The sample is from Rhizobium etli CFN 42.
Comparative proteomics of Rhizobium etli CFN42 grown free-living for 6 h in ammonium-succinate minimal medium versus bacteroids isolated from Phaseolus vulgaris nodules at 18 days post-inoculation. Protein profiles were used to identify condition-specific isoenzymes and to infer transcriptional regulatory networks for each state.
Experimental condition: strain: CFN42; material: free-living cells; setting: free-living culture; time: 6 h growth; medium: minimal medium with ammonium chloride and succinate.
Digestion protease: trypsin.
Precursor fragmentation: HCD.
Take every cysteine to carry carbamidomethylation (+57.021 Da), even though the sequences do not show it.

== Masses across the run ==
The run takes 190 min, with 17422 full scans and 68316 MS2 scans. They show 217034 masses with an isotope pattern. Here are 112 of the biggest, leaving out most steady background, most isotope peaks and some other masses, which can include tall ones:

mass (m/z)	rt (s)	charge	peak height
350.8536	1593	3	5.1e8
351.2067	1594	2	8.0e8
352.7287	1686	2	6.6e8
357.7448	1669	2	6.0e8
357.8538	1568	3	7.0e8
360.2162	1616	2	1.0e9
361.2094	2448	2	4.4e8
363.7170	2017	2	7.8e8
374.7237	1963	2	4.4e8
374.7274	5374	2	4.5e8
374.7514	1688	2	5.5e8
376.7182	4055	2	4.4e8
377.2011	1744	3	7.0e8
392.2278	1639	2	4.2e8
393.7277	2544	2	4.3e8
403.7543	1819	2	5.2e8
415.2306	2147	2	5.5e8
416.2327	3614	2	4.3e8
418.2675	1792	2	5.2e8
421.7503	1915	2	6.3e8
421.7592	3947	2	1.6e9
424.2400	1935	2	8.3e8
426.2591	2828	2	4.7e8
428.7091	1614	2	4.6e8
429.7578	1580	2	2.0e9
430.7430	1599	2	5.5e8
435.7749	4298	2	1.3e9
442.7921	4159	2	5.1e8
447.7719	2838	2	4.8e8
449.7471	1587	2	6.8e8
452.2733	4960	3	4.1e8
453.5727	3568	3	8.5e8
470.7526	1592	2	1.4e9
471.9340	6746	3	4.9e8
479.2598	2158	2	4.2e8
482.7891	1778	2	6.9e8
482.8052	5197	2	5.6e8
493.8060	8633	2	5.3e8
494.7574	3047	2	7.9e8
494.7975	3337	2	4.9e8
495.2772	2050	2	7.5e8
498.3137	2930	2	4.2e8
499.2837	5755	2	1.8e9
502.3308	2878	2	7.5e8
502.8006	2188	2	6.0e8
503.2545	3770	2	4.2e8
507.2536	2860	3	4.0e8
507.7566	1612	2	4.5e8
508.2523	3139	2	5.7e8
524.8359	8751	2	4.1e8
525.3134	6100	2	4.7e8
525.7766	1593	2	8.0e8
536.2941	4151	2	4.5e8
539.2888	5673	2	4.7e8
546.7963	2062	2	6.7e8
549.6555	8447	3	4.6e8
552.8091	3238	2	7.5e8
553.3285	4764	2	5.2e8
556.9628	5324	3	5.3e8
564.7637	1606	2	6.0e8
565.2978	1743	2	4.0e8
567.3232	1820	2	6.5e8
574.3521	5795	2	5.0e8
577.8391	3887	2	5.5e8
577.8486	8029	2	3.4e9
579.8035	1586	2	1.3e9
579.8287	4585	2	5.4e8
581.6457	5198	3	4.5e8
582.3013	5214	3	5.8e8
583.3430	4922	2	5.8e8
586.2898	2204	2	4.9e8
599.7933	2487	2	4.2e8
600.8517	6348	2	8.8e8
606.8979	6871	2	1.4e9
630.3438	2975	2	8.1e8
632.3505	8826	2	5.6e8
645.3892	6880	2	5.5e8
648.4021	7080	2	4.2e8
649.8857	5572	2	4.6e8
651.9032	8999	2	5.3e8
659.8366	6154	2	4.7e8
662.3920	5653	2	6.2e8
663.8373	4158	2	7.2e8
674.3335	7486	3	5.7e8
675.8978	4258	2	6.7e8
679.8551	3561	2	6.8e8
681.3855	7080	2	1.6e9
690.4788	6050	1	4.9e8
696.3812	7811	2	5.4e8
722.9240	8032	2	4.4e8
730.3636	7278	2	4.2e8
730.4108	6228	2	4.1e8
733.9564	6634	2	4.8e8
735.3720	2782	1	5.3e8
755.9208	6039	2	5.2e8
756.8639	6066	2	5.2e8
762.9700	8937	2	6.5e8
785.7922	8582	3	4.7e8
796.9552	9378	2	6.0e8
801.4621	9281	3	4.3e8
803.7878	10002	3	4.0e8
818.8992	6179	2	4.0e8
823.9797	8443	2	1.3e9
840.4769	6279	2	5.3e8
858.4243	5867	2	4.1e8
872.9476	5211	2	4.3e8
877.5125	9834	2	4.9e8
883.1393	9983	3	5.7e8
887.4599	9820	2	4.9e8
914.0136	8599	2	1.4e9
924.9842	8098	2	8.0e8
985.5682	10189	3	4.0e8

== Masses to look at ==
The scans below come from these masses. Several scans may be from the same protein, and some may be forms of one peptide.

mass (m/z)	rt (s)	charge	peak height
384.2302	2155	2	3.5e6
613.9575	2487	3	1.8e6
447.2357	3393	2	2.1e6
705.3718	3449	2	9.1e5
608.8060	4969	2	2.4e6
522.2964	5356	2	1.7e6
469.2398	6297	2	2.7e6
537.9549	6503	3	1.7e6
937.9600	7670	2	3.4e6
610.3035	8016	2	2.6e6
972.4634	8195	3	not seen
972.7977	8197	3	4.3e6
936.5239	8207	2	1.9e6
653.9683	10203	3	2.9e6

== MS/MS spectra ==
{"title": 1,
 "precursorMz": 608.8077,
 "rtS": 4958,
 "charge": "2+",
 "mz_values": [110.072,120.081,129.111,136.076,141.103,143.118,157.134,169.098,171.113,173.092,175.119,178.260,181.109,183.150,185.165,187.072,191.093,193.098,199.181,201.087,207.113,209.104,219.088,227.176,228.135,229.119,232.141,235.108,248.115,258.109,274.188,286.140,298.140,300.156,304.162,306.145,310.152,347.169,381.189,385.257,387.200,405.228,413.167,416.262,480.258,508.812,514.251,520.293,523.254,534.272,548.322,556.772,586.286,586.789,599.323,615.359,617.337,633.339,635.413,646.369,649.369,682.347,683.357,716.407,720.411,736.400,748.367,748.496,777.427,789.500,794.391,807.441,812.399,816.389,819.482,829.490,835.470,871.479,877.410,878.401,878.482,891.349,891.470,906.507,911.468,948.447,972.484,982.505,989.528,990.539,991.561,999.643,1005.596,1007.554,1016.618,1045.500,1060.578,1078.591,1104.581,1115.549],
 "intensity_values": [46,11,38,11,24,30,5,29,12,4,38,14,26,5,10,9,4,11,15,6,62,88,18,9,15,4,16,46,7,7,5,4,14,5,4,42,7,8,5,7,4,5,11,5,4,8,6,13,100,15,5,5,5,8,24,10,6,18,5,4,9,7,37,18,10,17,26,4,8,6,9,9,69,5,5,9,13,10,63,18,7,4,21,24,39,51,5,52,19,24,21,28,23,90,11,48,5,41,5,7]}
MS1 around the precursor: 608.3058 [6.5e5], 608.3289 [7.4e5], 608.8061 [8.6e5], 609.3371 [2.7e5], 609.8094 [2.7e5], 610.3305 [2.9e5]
Labelled peaks:
ion	m/z
y1+	175.119
y3+	405.228
y4+	534.272
y5+	633.339
y6+	748.367
y7+	877.410
y8+	948.447
y9+	1045.500
y9++	523.254
b2+	171.113
b7+	682.347
y9-H2O++	514.251
a2+	143.118
int PAE	298.140
int PAED	413.167
b7+ 13C	683.357
Interpretation: AVPAEDVEVMR isolated at M+1
Estimated probability: 99%
Source protein: Hypothetical conserved protein (RHE_CH04049, Q2K2Z3)

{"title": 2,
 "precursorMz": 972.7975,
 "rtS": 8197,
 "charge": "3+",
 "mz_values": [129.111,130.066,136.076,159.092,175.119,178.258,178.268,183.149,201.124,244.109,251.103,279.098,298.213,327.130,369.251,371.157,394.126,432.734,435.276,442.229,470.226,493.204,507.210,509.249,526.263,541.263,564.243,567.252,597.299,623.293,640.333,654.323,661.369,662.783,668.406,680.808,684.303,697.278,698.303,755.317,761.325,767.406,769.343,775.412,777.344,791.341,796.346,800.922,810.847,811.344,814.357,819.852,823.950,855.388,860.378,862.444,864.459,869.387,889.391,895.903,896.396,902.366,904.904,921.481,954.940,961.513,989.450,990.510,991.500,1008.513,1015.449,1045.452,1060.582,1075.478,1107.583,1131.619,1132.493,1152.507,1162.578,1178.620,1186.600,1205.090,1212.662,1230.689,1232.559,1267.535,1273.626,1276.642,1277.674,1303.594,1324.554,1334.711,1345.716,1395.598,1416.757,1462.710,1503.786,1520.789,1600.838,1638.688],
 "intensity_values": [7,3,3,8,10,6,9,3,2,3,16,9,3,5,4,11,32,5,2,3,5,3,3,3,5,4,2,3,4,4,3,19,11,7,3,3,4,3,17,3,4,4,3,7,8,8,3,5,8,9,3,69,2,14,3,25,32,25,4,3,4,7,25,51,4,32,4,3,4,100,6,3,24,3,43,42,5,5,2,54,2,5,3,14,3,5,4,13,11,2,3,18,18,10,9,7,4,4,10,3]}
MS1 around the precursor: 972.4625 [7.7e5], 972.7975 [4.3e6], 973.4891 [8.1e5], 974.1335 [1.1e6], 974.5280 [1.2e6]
Labelled peaks:
ion	m/z
y1+	175.119
y4+	526.263
y5+	597.299
y6+	654.323
y7+	767.406
y8+	864.459
y8++	432.734
y9+	921.481
y10+	1008.513
y11+	1107.583
y12+	1178.620
y14+	1334.711
y15+	1520.789
y24++	1205.090
b2+	279.098
b3+	394.126
b4+	507.210
b8+	902.366
b9+	1015.449
b10+	1152.507
b11+	1267.535
b12+	1324.554
b12++	662.783
b13+	1395.598
b13++	698.303
b14++	791.341
b15+	1638.688
b15++	819.852
b16++	869.387
b17++	904.904
y10-H2O+	990.510
b15-H2O++	810.847
b15-NH3++	811.344
b16-H2O++	860.378
b17-H2O++	895.903
b17-NH3++	896.396
b19-NH3++	989.450
a2+	251.103
int IS	201.124
int WG	244.109
Imm-Y	136.076
Imm-W	159.092
Interpretation: DYDISGNHIHDGAWGVAVSGPIGASYTR isolated at M+1
Estimated probability: 99%
Source protein: Polysaccharidase protein (plyA2, Q2K708)

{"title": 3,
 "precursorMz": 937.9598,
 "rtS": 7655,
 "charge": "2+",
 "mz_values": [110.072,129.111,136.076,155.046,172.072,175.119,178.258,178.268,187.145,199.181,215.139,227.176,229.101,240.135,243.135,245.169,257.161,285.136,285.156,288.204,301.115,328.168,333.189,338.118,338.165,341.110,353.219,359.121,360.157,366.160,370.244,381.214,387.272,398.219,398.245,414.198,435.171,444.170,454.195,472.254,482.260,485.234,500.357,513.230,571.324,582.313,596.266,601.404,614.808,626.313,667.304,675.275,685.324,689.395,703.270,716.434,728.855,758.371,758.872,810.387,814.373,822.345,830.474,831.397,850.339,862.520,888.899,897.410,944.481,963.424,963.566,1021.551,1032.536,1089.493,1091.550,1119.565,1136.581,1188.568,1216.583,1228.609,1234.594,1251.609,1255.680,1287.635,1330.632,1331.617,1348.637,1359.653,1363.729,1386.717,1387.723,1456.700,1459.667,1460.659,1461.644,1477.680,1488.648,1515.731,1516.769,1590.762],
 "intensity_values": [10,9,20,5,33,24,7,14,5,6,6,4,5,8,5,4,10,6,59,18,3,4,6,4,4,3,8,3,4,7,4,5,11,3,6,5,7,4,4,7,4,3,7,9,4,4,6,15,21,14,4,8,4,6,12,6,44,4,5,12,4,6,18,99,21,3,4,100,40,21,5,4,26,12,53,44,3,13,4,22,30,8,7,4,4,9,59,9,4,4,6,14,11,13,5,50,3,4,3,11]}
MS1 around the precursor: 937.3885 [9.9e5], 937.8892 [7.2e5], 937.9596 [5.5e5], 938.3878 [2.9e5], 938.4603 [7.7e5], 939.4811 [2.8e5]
Labelled peaks:
ion	m/z
y1+	175.119
y2+	288.204
y3+	387.272
y4+	500.357
y5+	601.404
y6+	716.434
y7+	830.474
y9+	1032.536
y10+	1119.565
y11+	1234.594
y12+	1348.637
y13+	1477.680
y14+	1590.762
b2+	172.072
b3+	285.156
b4+	398.245
b14+	1488.648
y3-NH3+	370.244
y11-H2O+	1216.583
y12-H2O+	1330.632
y12-NH3+	1331.617
y13-H2O+	1459.667
y13-NH3+	1460.659
b2-NH3+	155.046
b4-NH3+	381.214
a3+	257.161
int END-H2O	341.110
int END	359.121
Interpretation: GNLLENDSSDNDTLVLR
Estimated probability: 99%
Source protein: Polysaccharidase protein (plyA2, Q2K708)

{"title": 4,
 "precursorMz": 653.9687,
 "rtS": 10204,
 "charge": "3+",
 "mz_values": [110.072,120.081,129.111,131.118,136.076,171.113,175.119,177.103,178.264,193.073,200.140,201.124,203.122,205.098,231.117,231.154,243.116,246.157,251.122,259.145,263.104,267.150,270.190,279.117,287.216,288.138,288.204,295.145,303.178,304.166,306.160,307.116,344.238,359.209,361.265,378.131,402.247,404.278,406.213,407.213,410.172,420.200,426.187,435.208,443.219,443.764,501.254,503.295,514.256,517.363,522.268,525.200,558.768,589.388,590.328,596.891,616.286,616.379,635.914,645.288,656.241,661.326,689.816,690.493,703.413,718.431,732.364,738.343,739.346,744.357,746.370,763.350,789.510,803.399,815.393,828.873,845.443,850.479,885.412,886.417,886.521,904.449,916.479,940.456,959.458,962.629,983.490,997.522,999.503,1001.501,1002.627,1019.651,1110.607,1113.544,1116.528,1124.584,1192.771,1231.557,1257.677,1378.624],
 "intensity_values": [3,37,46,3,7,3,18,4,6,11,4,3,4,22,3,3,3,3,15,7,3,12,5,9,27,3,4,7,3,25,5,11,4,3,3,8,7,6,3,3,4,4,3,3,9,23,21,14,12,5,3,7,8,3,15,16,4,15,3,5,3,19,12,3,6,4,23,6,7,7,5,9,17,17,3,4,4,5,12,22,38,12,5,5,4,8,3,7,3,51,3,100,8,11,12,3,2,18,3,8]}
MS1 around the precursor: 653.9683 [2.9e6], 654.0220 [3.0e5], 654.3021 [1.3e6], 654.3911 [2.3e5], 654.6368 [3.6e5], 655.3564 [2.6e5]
Labelled peaks:
ion	m/z
y1+	175.119
y2+	306.160
y3+	443.219
y4+	514.256
y5+	661.326
y6+	732.364
y7+	803.399
y8+	904.449
y9+	1001.501
y9++	501.254
y10+	1116.528
y10++	558.768
y11+	1231.557
y11++	616.286
y12+	1378.624
y12++	689.816
y13++	763.350
y14++	828.873
b2+	205.098
b3+	304.166
b4+	435.208
y9-H2O+	983.490
a2+	177.103
a4+	407.213
int GVM	288.138
int FDD	378.131
int FFD	410.172
int MFF	426.187
int FFDD	525.200
Imm-H	110.072
Imm-F	120.081
Interpretation: FGVMFFDDPTAAFAHMR
Estimated probability: 99%
Source protein: Probable methyltransferase protein (RHE_PC00054, Q2K197)

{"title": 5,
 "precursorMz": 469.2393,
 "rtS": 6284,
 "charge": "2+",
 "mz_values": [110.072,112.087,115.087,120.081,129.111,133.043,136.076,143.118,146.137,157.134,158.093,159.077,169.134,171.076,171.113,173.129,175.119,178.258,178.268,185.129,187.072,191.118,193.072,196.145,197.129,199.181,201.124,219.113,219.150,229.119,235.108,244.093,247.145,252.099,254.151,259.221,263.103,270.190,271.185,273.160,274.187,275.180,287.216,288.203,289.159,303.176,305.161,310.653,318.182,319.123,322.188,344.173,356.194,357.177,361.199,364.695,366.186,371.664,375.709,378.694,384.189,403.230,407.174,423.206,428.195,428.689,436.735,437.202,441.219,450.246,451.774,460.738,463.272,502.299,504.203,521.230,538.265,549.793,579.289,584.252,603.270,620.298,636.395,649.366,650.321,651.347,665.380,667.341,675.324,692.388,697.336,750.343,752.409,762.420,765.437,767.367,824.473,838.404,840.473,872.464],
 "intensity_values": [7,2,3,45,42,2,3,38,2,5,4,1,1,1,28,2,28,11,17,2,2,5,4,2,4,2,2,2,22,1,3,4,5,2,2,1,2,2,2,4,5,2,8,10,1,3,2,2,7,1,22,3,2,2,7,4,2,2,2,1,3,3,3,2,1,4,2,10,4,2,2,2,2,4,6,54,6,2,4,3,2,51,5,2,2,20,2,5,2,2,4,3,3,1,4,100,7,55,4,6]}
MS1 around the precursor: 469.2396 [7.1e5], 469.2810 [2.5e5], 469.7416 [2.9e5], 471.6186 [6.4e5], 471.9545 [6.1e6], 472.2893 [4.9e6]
Labelled peaks:
ion	m/z
y1+	175.119
y2+	361.199
y3+	521.230
y4+	620.298
y4++	310.653
y5+	767.367
y5++	384.189
y6+	838.404
b2+	171.113
b3+	318.182
y1-NH3+	158.093
y2-NH3+	344.173
y3-NH3+	504.203
y4-NH3+	603.270
y5-NH3+	750.343
a2+	143.118
int AF-CO	191.118
int AF	219.113
int FV-CO	219.150
int FV	247.145
int FVC	407.174
Imm-R-NH3	112.087
Imm-F	120.081
Imm-C(cam)	133.043
Interpretation: VAFVCWR
Estimated probability: 99%
Source protein: Probable methyltransferase protein (RHE_PC00054, Q2K197)

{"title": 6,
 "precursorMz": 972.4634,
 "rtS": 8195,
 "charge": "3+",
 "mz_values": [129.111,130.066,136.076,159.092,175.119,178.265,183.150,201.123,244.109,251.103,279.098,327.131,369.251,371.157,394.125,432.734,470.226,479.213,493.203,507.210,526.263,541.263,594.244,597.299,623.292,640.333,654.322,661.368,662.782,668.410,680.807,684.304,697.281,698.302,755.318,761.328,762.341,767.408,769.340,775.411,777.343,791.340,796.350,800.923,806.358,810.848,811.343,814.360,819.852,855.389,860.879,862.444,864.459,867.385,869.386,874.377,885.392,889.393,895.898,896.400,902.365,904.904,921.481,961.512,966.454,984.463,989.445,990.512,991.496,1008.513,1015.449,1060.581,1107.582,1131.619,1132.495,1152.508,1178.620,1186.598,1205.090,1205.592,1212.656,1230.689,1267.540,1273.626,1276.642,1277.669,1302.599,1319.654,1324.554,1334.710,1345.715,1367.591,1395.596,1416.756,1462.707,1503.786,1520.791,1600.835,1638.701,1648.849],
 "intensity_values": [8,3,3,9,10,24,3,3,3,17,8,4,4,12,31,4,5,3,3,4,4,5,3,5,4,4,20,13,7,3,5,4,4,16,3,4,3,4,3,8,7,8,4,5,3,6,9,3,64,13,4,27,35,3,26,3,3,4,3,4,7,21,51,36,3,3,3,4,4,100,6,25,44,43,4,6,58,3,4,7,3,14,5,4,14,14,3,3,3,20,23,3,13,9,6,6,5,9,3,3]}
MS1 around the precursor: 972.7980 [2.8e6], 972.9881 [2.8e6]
Labelled peaks:
ion	m/z
y1+	175.119
y4+	526.263
y5+	597.299
y6+	654.322
y7+	767.408
y8+	864.459
y8++	432.734
y9+	921.481
y10+	1008.513
y11+	1107.582
y12+	1178.620
y14+	1334.710
y15+	1520.791
y17+	1648.849
y24++	1205.090
b2+	279.098
b3+	394.125
b4+	507.210
b5+	594.244
b8+	902.365
b9+	1015.449
b10+	1152.508
b11+	1267.540
b12+	1324.554
b12++	662.782
b13+	1395.596
b13++	698.302
b14++	791.340
b15+	1638.701
b15++	819.852
b16++	869.386
b17++	904.904
b15-H2O++	810.848
b15-NH3++	811.343
b16-NH3++	860.879
b17-H2O++	895.898
b17-NH3++	896.400
b19-NH3++	989.445
a2+	251.103
a4+	479.213
a8+	874.377
parent-H2O+++	966.454
int IS	201.123
int WG	244.109
Imm-Y	136.076
Imm-W	159.092
y24++ 13C	1205.592
Interpretation: DYDISGNHIHDGAWGVAVSGPIGASYTR
Estimated probability: 99%
Source protein: Polysaccharidase protein (plyA2, Q2K708)
Likely co-fragmented peptide: ETNPSADVAVVSNPEFLR, charge 2, m/z 972.99; its peaks: y5+ 661.368, y6+ 775.411, b8+ 814.360, y7+ 862.444, b9+ 885.392, y8+ 961.512, b10+ 984.463, y9+ 1060.581, y10+ 1131.619, y11+ 1230.689, y12+ 1345.715, y13+ 1416.756, y14+ 1503.786, y15+ 1600.835

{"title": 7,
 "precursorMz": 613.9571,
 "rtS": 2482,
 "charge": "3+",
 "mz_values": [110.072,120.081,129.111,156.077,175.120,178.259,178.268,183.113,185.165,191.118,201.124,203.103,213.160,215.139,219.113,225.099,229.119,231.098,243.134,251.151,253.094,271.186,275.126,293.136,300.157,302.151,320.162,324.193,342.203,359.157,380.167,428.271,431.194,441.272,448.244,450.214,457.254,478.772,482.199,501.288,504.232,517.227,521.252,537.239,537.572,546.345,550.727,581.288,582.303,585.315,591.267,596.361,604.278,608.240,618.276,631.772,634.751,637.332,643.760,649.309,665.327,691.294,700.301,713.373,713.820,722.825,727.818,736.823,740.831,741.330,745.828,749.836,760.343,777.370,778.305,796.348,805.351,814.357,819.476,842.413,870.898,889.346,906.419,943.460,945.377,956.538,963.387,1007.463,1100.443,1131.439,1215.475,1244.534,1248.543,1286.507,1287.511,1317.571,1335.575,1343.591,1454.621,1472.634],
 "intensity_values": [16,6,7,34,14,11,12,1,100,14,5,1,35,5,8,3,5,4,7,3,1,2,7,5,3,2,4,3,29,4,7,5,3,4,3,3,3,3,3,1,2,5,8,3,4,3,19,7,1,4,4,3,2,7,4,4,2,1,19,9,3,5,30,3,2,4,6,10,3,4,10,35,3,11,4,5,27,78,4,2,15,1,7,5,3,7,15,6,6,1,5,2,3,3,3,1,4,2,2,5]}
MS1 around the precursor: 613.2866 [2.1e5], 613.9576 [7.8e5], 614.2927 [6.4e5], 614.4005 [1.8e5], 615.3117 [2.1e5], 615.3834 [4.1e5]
Labelled peaks:
ion	m/z
y1+	156.077
y2+	293.136
y3+	380.167
y4+	517.227
y5+	618.276
y6+	778.305
y8+	963.387
y8++	482.199
y9+	1100.443
y9++	550.727
y10+	1215.475
y10++	608.240
y11+	1286.507
y11++	643.760
y12++	700.301
y13++	749.836
y14++	814.357
y15++	870.898
b2+	213.160
b3+	342.203
b4+	441.272
y2-H2O+	275.126
y7-NH3+	889.346
y8-H2O+	945.377
y11-H2O++	634.751
y12-H2O++	691.294
y13-H2O++	740.831
y14-H2O++	805.351
b3-H2O+	324.193
a2+	185.165
int EV-CO	201.124
int IE-CO	215.139
int HS	225.099
int EV	229.119
int IE	243.134
int DH	253.094
int LAD	300.157
Imm-H	110.072
y13-H2O++ 13C	741.330
y11+ 13C	1287.511
Interpretation: VIEVLADHGQCTHSHH
Estimated probability: 99%
Source protein: Transcriptional regulator protein, MerR family (RHE_CH03720, Q2K3W1)

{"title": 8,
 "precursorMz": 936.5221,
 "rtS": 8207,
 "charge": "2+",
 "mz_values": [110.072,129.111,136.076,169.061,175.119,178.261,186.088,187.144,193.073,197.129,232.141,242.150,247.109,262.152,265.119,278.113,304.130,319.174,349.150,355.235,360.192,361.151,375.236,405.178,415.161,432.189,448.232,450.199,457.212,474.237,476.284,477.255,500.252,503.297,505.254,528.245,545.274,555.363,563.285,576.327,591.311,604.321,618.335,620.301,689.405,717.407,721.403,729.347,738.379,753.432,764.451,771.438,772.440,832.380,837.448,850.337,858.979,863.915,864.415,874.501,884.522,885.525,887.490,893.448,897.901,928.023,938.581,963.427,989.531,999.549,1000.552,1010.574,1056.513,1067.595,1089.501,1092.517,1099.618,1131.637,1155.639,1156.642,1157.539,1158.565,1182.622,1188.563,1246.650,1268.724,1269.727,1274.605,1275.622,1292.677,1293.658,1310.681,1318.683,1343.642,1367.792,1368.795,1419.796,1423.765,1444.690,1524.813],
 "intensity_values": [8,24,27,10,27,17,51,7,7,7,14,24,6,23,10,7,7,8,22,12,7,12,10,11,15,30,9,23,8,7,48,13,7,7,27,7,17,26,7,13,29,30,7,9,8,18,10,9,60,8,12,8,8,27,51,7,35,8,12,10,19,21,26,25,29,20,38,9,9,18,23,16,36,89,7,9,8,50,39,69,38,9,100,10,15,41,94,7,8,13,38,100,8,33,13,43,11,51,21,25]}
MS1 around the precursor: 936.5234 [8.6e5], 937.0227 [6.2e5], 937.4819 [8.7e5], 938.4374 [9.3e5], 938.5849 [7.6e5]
Labelled peaks:
ion	m/z
y1+	175.119
y2+	232.141
y5+	555.363
y7+	771.438
y8+	884.522
y9+	999.549
y11+	1155.639
y12+	1268.724
y13+	1367.792
b6+	505.254
b7+	604.321
b8+	717.407
y7-H2O+	753.432
y15-H2O++	772.440
a6+	477.255
a7+	576.327
Imm-H	110.072
y8+ 13C	885.525
Interpretation: VGPGGHVLGVDISEPLIGR
Estimated probability: 90%
Source protein: Probable methyltransferase protein (RHE_PC00054, Q2K197)

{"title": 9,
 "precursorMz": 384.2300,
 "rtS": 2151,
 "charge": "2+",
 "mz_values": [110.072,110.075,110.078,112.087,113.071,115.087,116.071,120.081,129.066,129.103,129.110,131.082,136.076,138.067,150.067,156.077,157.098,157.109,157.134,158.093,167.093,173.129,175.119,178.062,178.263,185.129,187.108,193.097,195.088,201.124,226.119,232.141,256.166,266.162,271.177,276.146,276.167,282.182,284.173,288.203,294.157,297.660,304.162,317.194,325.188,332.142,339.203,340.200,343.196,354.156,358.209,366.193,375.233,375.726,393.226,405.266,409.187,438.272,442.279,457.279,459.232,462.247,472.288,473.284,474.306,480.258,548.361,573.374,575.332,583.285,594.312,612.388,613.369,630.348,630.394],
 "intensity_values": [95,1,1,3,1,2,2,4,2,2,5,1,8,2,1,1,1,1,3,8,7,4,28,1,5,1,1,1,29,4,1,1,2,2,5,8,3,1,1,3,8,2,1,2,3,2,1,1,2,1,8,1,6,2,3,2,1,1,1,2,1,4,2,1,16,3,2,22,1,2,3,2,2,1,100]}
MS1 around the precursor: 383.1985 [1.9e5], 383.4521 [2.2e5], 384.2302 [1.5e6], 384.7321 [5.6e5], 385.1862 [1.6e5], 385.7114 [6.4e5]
Labelled peaks:
ion	m/z
y1+	175.119
y2+	288.203
y3+	375.233
y4+	474.306
y5+	573.374
y6+	630.394
b2+	195.088
b3+	294.157
b4+	393.226
b5+	480.258
y1-H2O+	157.109
y1-NH3+	158.093
y2-NH3+	271.177
y3-NH3+	358.209
y4-NH3+	457.279
y6-H2O+	612.388
y6-NH3+	613.369
b3-H2O+	276.146
b5-H2O+	462.247
b6-H2O+	575.332
a2+	167.093
a3+	266.162
int GV-CO	129.103
int GV	157.098
int SL-CO	173.129
int VS	187.108
int SL	201.124
int GVV	256.166
int GVVS	343.196
Imm-H	110.072
Imm-R-NH3	112.087
Interpretation: HGVVSLR
Estimated probability: 99%
Source protein: Hypothetical conserved protein (RHE_CH04049, Q2K2Z3)

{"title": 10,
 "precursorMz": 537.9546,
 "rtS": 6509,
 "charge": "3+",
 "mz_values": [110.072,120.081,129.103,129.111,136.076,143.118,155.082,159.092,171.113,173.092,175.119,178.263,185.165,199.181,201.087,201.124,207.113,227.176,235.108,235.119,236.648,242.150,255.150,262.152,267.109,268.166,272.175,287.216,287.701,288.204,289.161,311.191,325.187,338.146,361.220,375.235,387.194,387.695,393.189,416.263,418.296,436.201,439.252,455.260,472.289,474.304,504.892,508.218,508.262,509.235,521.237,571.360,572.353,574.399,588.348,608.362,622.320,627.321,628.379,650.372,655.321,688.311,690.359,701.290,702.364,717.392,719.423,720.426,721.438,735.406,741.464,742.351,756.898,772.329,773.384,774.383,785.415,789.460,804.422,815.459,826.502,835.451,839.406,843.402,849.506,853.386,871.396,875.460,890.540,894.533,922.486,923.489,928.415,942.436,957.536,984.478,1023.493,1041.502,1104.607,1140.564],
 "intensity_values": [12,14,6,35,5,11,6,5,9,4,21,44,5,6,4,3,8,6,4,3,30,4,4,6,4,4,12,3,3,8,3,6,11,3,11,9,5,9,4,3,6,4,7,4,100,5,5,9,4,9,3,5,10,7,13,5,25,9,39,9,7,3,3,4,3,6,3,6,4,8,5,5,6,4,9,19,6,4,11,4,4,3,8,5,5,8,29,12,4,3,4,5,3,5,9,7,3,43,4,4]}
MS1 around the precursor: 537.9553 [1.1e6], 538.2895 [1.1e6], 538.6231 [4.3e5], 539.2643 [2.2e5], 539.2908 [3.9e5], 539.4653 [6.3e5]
Labelled peaks:
ion	m/z
y1+	175.119
y2+	288.204
y3+	375.235
y4+	472.289
y4++	236.648
y5+	571.360
y6+	628.379
y7+	741.464
y9+	957.536
y10+	1104.607
y14++	756.898
b2+	171.113
b3+	242.150
b6+	655.321
b7+	742.351
b8+	871.396
b8++	436.201
b9+	984.478
b10+	1041.502
b11+	1140.564
y4-NH3+	455.260
b8-H2O+	853.386
b10-H2O+	1023.493
a2+	143.118
a8+	843.402
int AE-CO	173.092
int AE	201.087
int SL	201.124
int FS-CO	207.113
int FS	235.108
int EH	267.109
int AEH	338.146
Imm-H	110.072
Imm-F	120.081
Interpretation: VAAEHFSEIGVPSLR
Estimated probability: 99%
Source protein: Hypothetical conserved protein (RHE_CH04049, Q2K2Z3)

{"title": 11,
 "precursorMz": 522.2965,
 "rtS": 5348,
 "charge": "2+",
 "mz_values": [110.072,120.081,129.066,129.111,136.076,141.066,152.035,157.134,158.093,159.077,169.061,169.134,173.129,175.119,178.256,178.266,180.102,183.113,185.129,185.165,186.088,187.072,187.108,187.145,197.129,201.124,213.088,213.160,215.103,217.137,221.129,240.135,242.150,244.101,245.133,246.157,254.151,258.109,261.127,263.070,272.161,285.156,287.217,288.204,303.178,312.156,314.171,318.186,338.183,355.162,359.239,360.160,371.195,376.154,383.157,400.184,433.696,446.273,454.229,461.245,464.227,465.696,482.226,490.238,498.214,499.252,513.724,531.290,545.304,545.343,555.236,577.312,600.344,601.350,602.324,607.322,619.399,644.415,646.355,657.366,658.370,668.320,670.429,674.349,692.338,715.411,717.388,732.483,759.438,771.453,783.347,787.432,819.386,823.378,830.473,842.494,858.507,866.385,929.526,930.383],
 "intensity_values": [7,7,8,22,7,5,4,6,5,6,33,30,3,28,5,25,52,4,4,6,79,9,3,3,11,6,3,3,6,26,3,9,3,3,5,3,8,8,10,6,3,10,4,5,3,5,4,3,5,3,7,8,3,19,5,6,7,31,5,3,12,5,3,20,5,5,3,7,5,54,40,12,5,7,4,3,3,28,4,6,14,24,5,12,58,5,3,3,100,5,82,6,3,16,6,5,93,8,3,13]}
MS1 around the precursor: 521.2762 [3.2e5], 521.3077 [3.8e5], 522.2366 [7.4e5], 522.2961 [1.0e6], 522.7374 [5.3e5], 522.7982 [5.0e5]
Labelled peaks:
ion	m/z
y1+	175.119
y2+	288.204
y3+	359.239
y4+	446.273
y5+	545.343
y6+	644.415
y7+	759.438
y8+	858.507
b2+	186.088
b3+	285.156
b4+	400.184
b5+	499.252
b2-NH3+	169.061
b4-NH3+	383.157
b5-NH3+	482.226
a2+	158.093
int SAL-H2O	254.151
int SAL	272.161
int VDV	314.171
Interpretation: GQVDVVSALR
Estimated probability: 99%
Source protein: Hypothetical conserved protein (RHE_CH04049, Q2K2Z3)

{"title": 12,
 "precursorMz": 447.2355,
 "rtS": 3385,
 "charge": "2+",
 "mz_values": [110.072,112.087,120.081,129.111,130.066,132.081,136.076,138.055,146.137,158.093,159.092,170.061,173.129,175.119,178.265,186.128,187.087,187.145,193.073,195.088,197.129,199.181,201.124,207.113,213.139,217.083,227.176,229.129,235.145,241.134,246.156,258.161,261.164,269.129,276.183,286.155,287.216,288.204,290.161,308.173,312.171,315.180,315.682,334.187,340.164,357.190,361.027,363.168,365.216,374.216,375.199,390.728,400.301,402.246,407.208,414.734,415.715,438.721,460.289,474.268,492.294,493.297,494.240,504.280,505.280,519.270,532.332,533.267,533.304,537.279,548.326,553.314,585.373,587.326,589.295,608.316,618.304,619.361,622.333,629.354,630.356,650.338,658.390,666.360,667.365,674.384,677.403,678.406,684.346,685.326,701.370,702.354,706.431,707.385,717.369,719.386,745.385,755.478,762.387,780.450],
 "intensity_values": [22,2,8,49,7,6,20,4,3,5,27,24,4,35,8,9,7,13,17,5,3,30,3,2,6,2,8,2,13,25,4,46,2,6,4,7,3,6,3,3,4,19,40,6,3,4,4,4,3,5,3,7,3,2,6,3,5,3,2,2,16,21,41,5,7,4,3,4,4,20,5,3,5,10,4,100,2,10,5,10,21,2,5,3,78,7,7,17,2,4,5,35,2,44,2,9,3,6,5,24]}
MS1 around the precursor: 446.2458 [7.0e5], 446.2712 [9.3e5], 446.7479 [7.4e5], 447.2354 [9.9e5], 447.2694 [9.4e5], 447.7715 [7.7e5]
Labelled peaks:
ion	m/z
y1+	175.119
y2+	246.156
y3+	374.216
y4+	537.279
y5+	608.316
y6+	707.385
b2+	286.155
b3+	357.190
y1-NH3+	158.093
y2-NH3+	229.129
y4-H2O+	519.270
a2+	258.161
parent-NH3++	438.721
int AYQ	363.168
Imm-R-NH3	112.087
Imm-Y	136.076
Imm-W	159.092
Interpretation: WVAYQAR
Estimated probability: 99%
Source protein: Probable methyltransferase protein (RHE_PC00054, Q2K197)

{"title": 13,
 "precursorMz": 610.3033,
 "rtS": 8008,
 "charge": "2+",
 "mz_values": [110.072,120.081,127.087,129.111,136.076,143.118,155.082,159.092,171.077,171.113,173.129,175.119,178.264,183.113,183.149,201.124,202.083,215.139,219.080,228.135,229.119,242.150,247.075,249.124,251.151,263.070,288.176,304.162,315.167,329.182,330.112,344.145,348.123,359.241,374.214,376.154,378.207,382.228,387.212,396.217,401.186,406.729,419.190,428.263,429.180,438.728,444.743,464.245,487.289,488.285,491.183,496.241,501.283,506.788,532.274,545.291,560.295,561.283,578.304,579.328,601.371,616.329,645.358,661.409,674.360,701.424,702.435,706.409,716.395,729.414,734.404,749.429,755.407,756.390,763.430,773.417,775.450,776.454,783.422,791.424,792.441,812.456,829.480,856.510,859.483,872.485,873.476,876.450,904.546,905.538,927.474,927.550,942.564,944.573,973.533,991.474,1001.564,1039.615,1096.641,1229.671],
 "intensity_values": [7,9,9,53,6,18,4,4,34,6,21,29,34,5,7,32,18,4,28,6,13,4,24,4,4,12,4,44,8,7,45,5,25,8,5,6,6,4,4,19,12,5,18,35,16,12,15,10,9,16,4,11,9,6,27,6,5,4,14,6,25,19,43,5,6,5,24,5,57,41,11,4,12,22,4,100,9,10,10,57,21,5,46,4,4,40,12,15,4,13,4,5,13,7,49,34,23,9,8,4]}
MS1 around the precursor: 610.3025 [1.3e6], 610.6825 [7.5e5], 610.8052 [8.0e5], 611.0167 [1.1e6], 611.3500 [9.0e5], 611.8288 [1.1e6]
Labelled peaks:
ion	m/z
y1+	175.119
y3+	359.241
y4+	488.285
y5+	601.371
y8+	876.450
y8++	438.728
y9+	991.474
y9++	496.241
b2+	229.119
b3+	344.145
a2+	201.124
parent-CH4SO++	578.304
Interpretation: IDDGM[Oxidation]AIEAIR
Estimated probability: 65%
Source protein: Hypothetical conserved protein (RHE_PF00355, Q2JYU1), if the peptide is right

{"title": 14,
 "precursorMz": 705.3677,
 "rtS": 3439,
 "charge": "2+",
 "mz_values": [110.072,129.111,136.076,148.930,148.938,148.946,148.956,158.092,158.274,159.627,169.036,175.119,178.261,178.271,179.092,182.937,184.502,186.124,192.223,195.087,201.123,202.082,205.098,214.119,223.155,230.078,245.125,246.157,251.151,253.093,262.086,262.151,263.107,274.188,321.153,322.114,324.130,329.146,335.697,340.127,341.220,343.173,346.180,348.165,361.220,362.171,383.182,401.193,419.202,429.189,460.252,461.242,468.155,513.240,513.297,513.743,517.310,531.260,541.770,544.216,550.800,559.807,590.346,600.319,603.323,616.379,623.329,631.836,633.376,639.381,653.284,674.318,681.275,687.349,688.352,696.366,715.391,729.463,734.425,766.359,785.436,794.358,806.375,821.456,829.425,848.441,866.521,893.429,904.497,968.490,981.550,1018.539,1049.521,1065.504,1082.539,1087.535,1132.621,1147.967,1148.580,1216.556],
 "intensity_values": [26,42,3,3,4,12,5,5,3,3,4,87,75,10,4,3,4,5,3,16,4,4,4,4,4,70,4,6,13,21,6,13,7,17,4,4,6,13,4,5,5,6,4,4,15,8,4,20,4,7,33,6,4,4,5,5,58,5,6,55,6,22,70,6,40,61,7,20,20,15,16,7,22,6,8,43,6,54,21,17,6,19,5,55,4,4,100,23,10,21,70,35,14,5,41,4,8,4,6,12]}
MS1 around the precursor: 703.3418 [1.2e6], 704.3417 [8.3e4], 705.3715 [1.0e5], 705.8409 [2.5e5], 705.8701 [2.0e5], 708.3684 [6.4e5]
Labelled peaks:
ion	m/z
y1+	175.119
y2+	262.151
y3+	361.220
y5+	517.310
y6+	616.379
y7+	729.463
y8+	866.521
y9+	981.550
y10++	559.807
y11++	603.323
y12++	631.836
b2+	205.098
b4+	429.189
b5+	544.216
b6+	681.275
b7+	794.358
b8+	893.429
b10+	1049.521
b11+	1148.580
y1-NH3+	158.092
y2-NH3+	245.125
y10-H2O++	550.800
a4+	401.193
a6+	653.284
a7+	766.359
parent-H2O++	696.366
int HL-CO	223.155
int HL	251.151
int HD	253.093
int SHD-H2O	322.114
int SHD	340.127
Imm-H	110.072
Interpretation: FGSHDHLVGVVSR
Estimated probability: 99%
Source protein: Hypothetical conserved protein (RHE_CH04049, Q2K2Z3)

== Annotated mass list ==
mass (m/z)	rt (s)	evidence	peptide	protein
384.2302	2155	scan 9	HGVVSLR	Hypothetical conserved protein (Q2K2Z3)
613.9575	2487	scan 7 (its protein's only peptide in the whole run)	VIEVLADHGQCTHSHH	Transcriptional regulator protein, MerR family (Q2K3W1) (rests on one peptide)
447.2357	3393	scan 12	WVAYQAR	Probable methyltransferase protein (Q2K197)
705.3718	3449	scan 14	FGSHDHLVGVVSR	Hypothetical conserved protein (Q2K2Z3)
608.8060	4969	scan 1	AVPAEDVEVMR isolated at M+1	Hypothetical conserved protein (Q2K2Z3)
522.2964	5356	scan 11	GQVDVVSALR	Hypothetical conserved protein (Q2K2Z3)
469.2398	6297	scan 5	VAFVCWR	Probable methyltransferase protein (Q2K197)
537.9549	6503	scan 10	VAAEHFSEIGVPSLR	Hypothetical conserved protein (Q2K2Z3)
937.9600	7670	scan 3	GNLLENDSSDNDTLVLR	plyA2
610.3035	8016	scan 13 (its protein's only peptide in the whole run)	IDDGM[Oxidation]AIEAIR (uncertain)	Hypothetical conserved protein (Q2JYU1), if the peptide is right (rests on one peptide)
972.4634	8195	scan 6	DYDISGNHIHDGAWGVAVSGPIGASYTR	plyA2
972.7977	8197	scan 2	DYDISGNHIHDGAWGVAVSGPIGASYTR isolated at M+1	plyA2
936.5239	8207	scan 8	VGPGGHVLGVDISEPLIGR	Probable methyltransferase protein (Q2K197)
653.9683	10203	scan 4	FGVMFFDDPTAAFAHMR	Probable methyltransferase protein (Q2K197)

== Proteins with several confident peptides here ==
- Scans 1, 9, 10, 11 and 14: 5 peptides of Hypothetical conserved protein (RHE_CH04049, Q2K2Z3). These scans cover residues 452-462, 559-573, 800-812, 849-855 and 971-980 of its 1087 residues.
- Scans 2, 3 and 6: 2 peptides of Polysaccharidase protein (plyA2, Q2K708). These scans cover residues 270-297 and 402-418 of its 495 residues.
- Scans 4, 5, 8 and 12: 4 peptides of Probable methyltransferase protein (RHE_PC00054, Q2K197). These scans cover residues 20-26, 68-86, 121-137 and 146-152 of its 287 residues.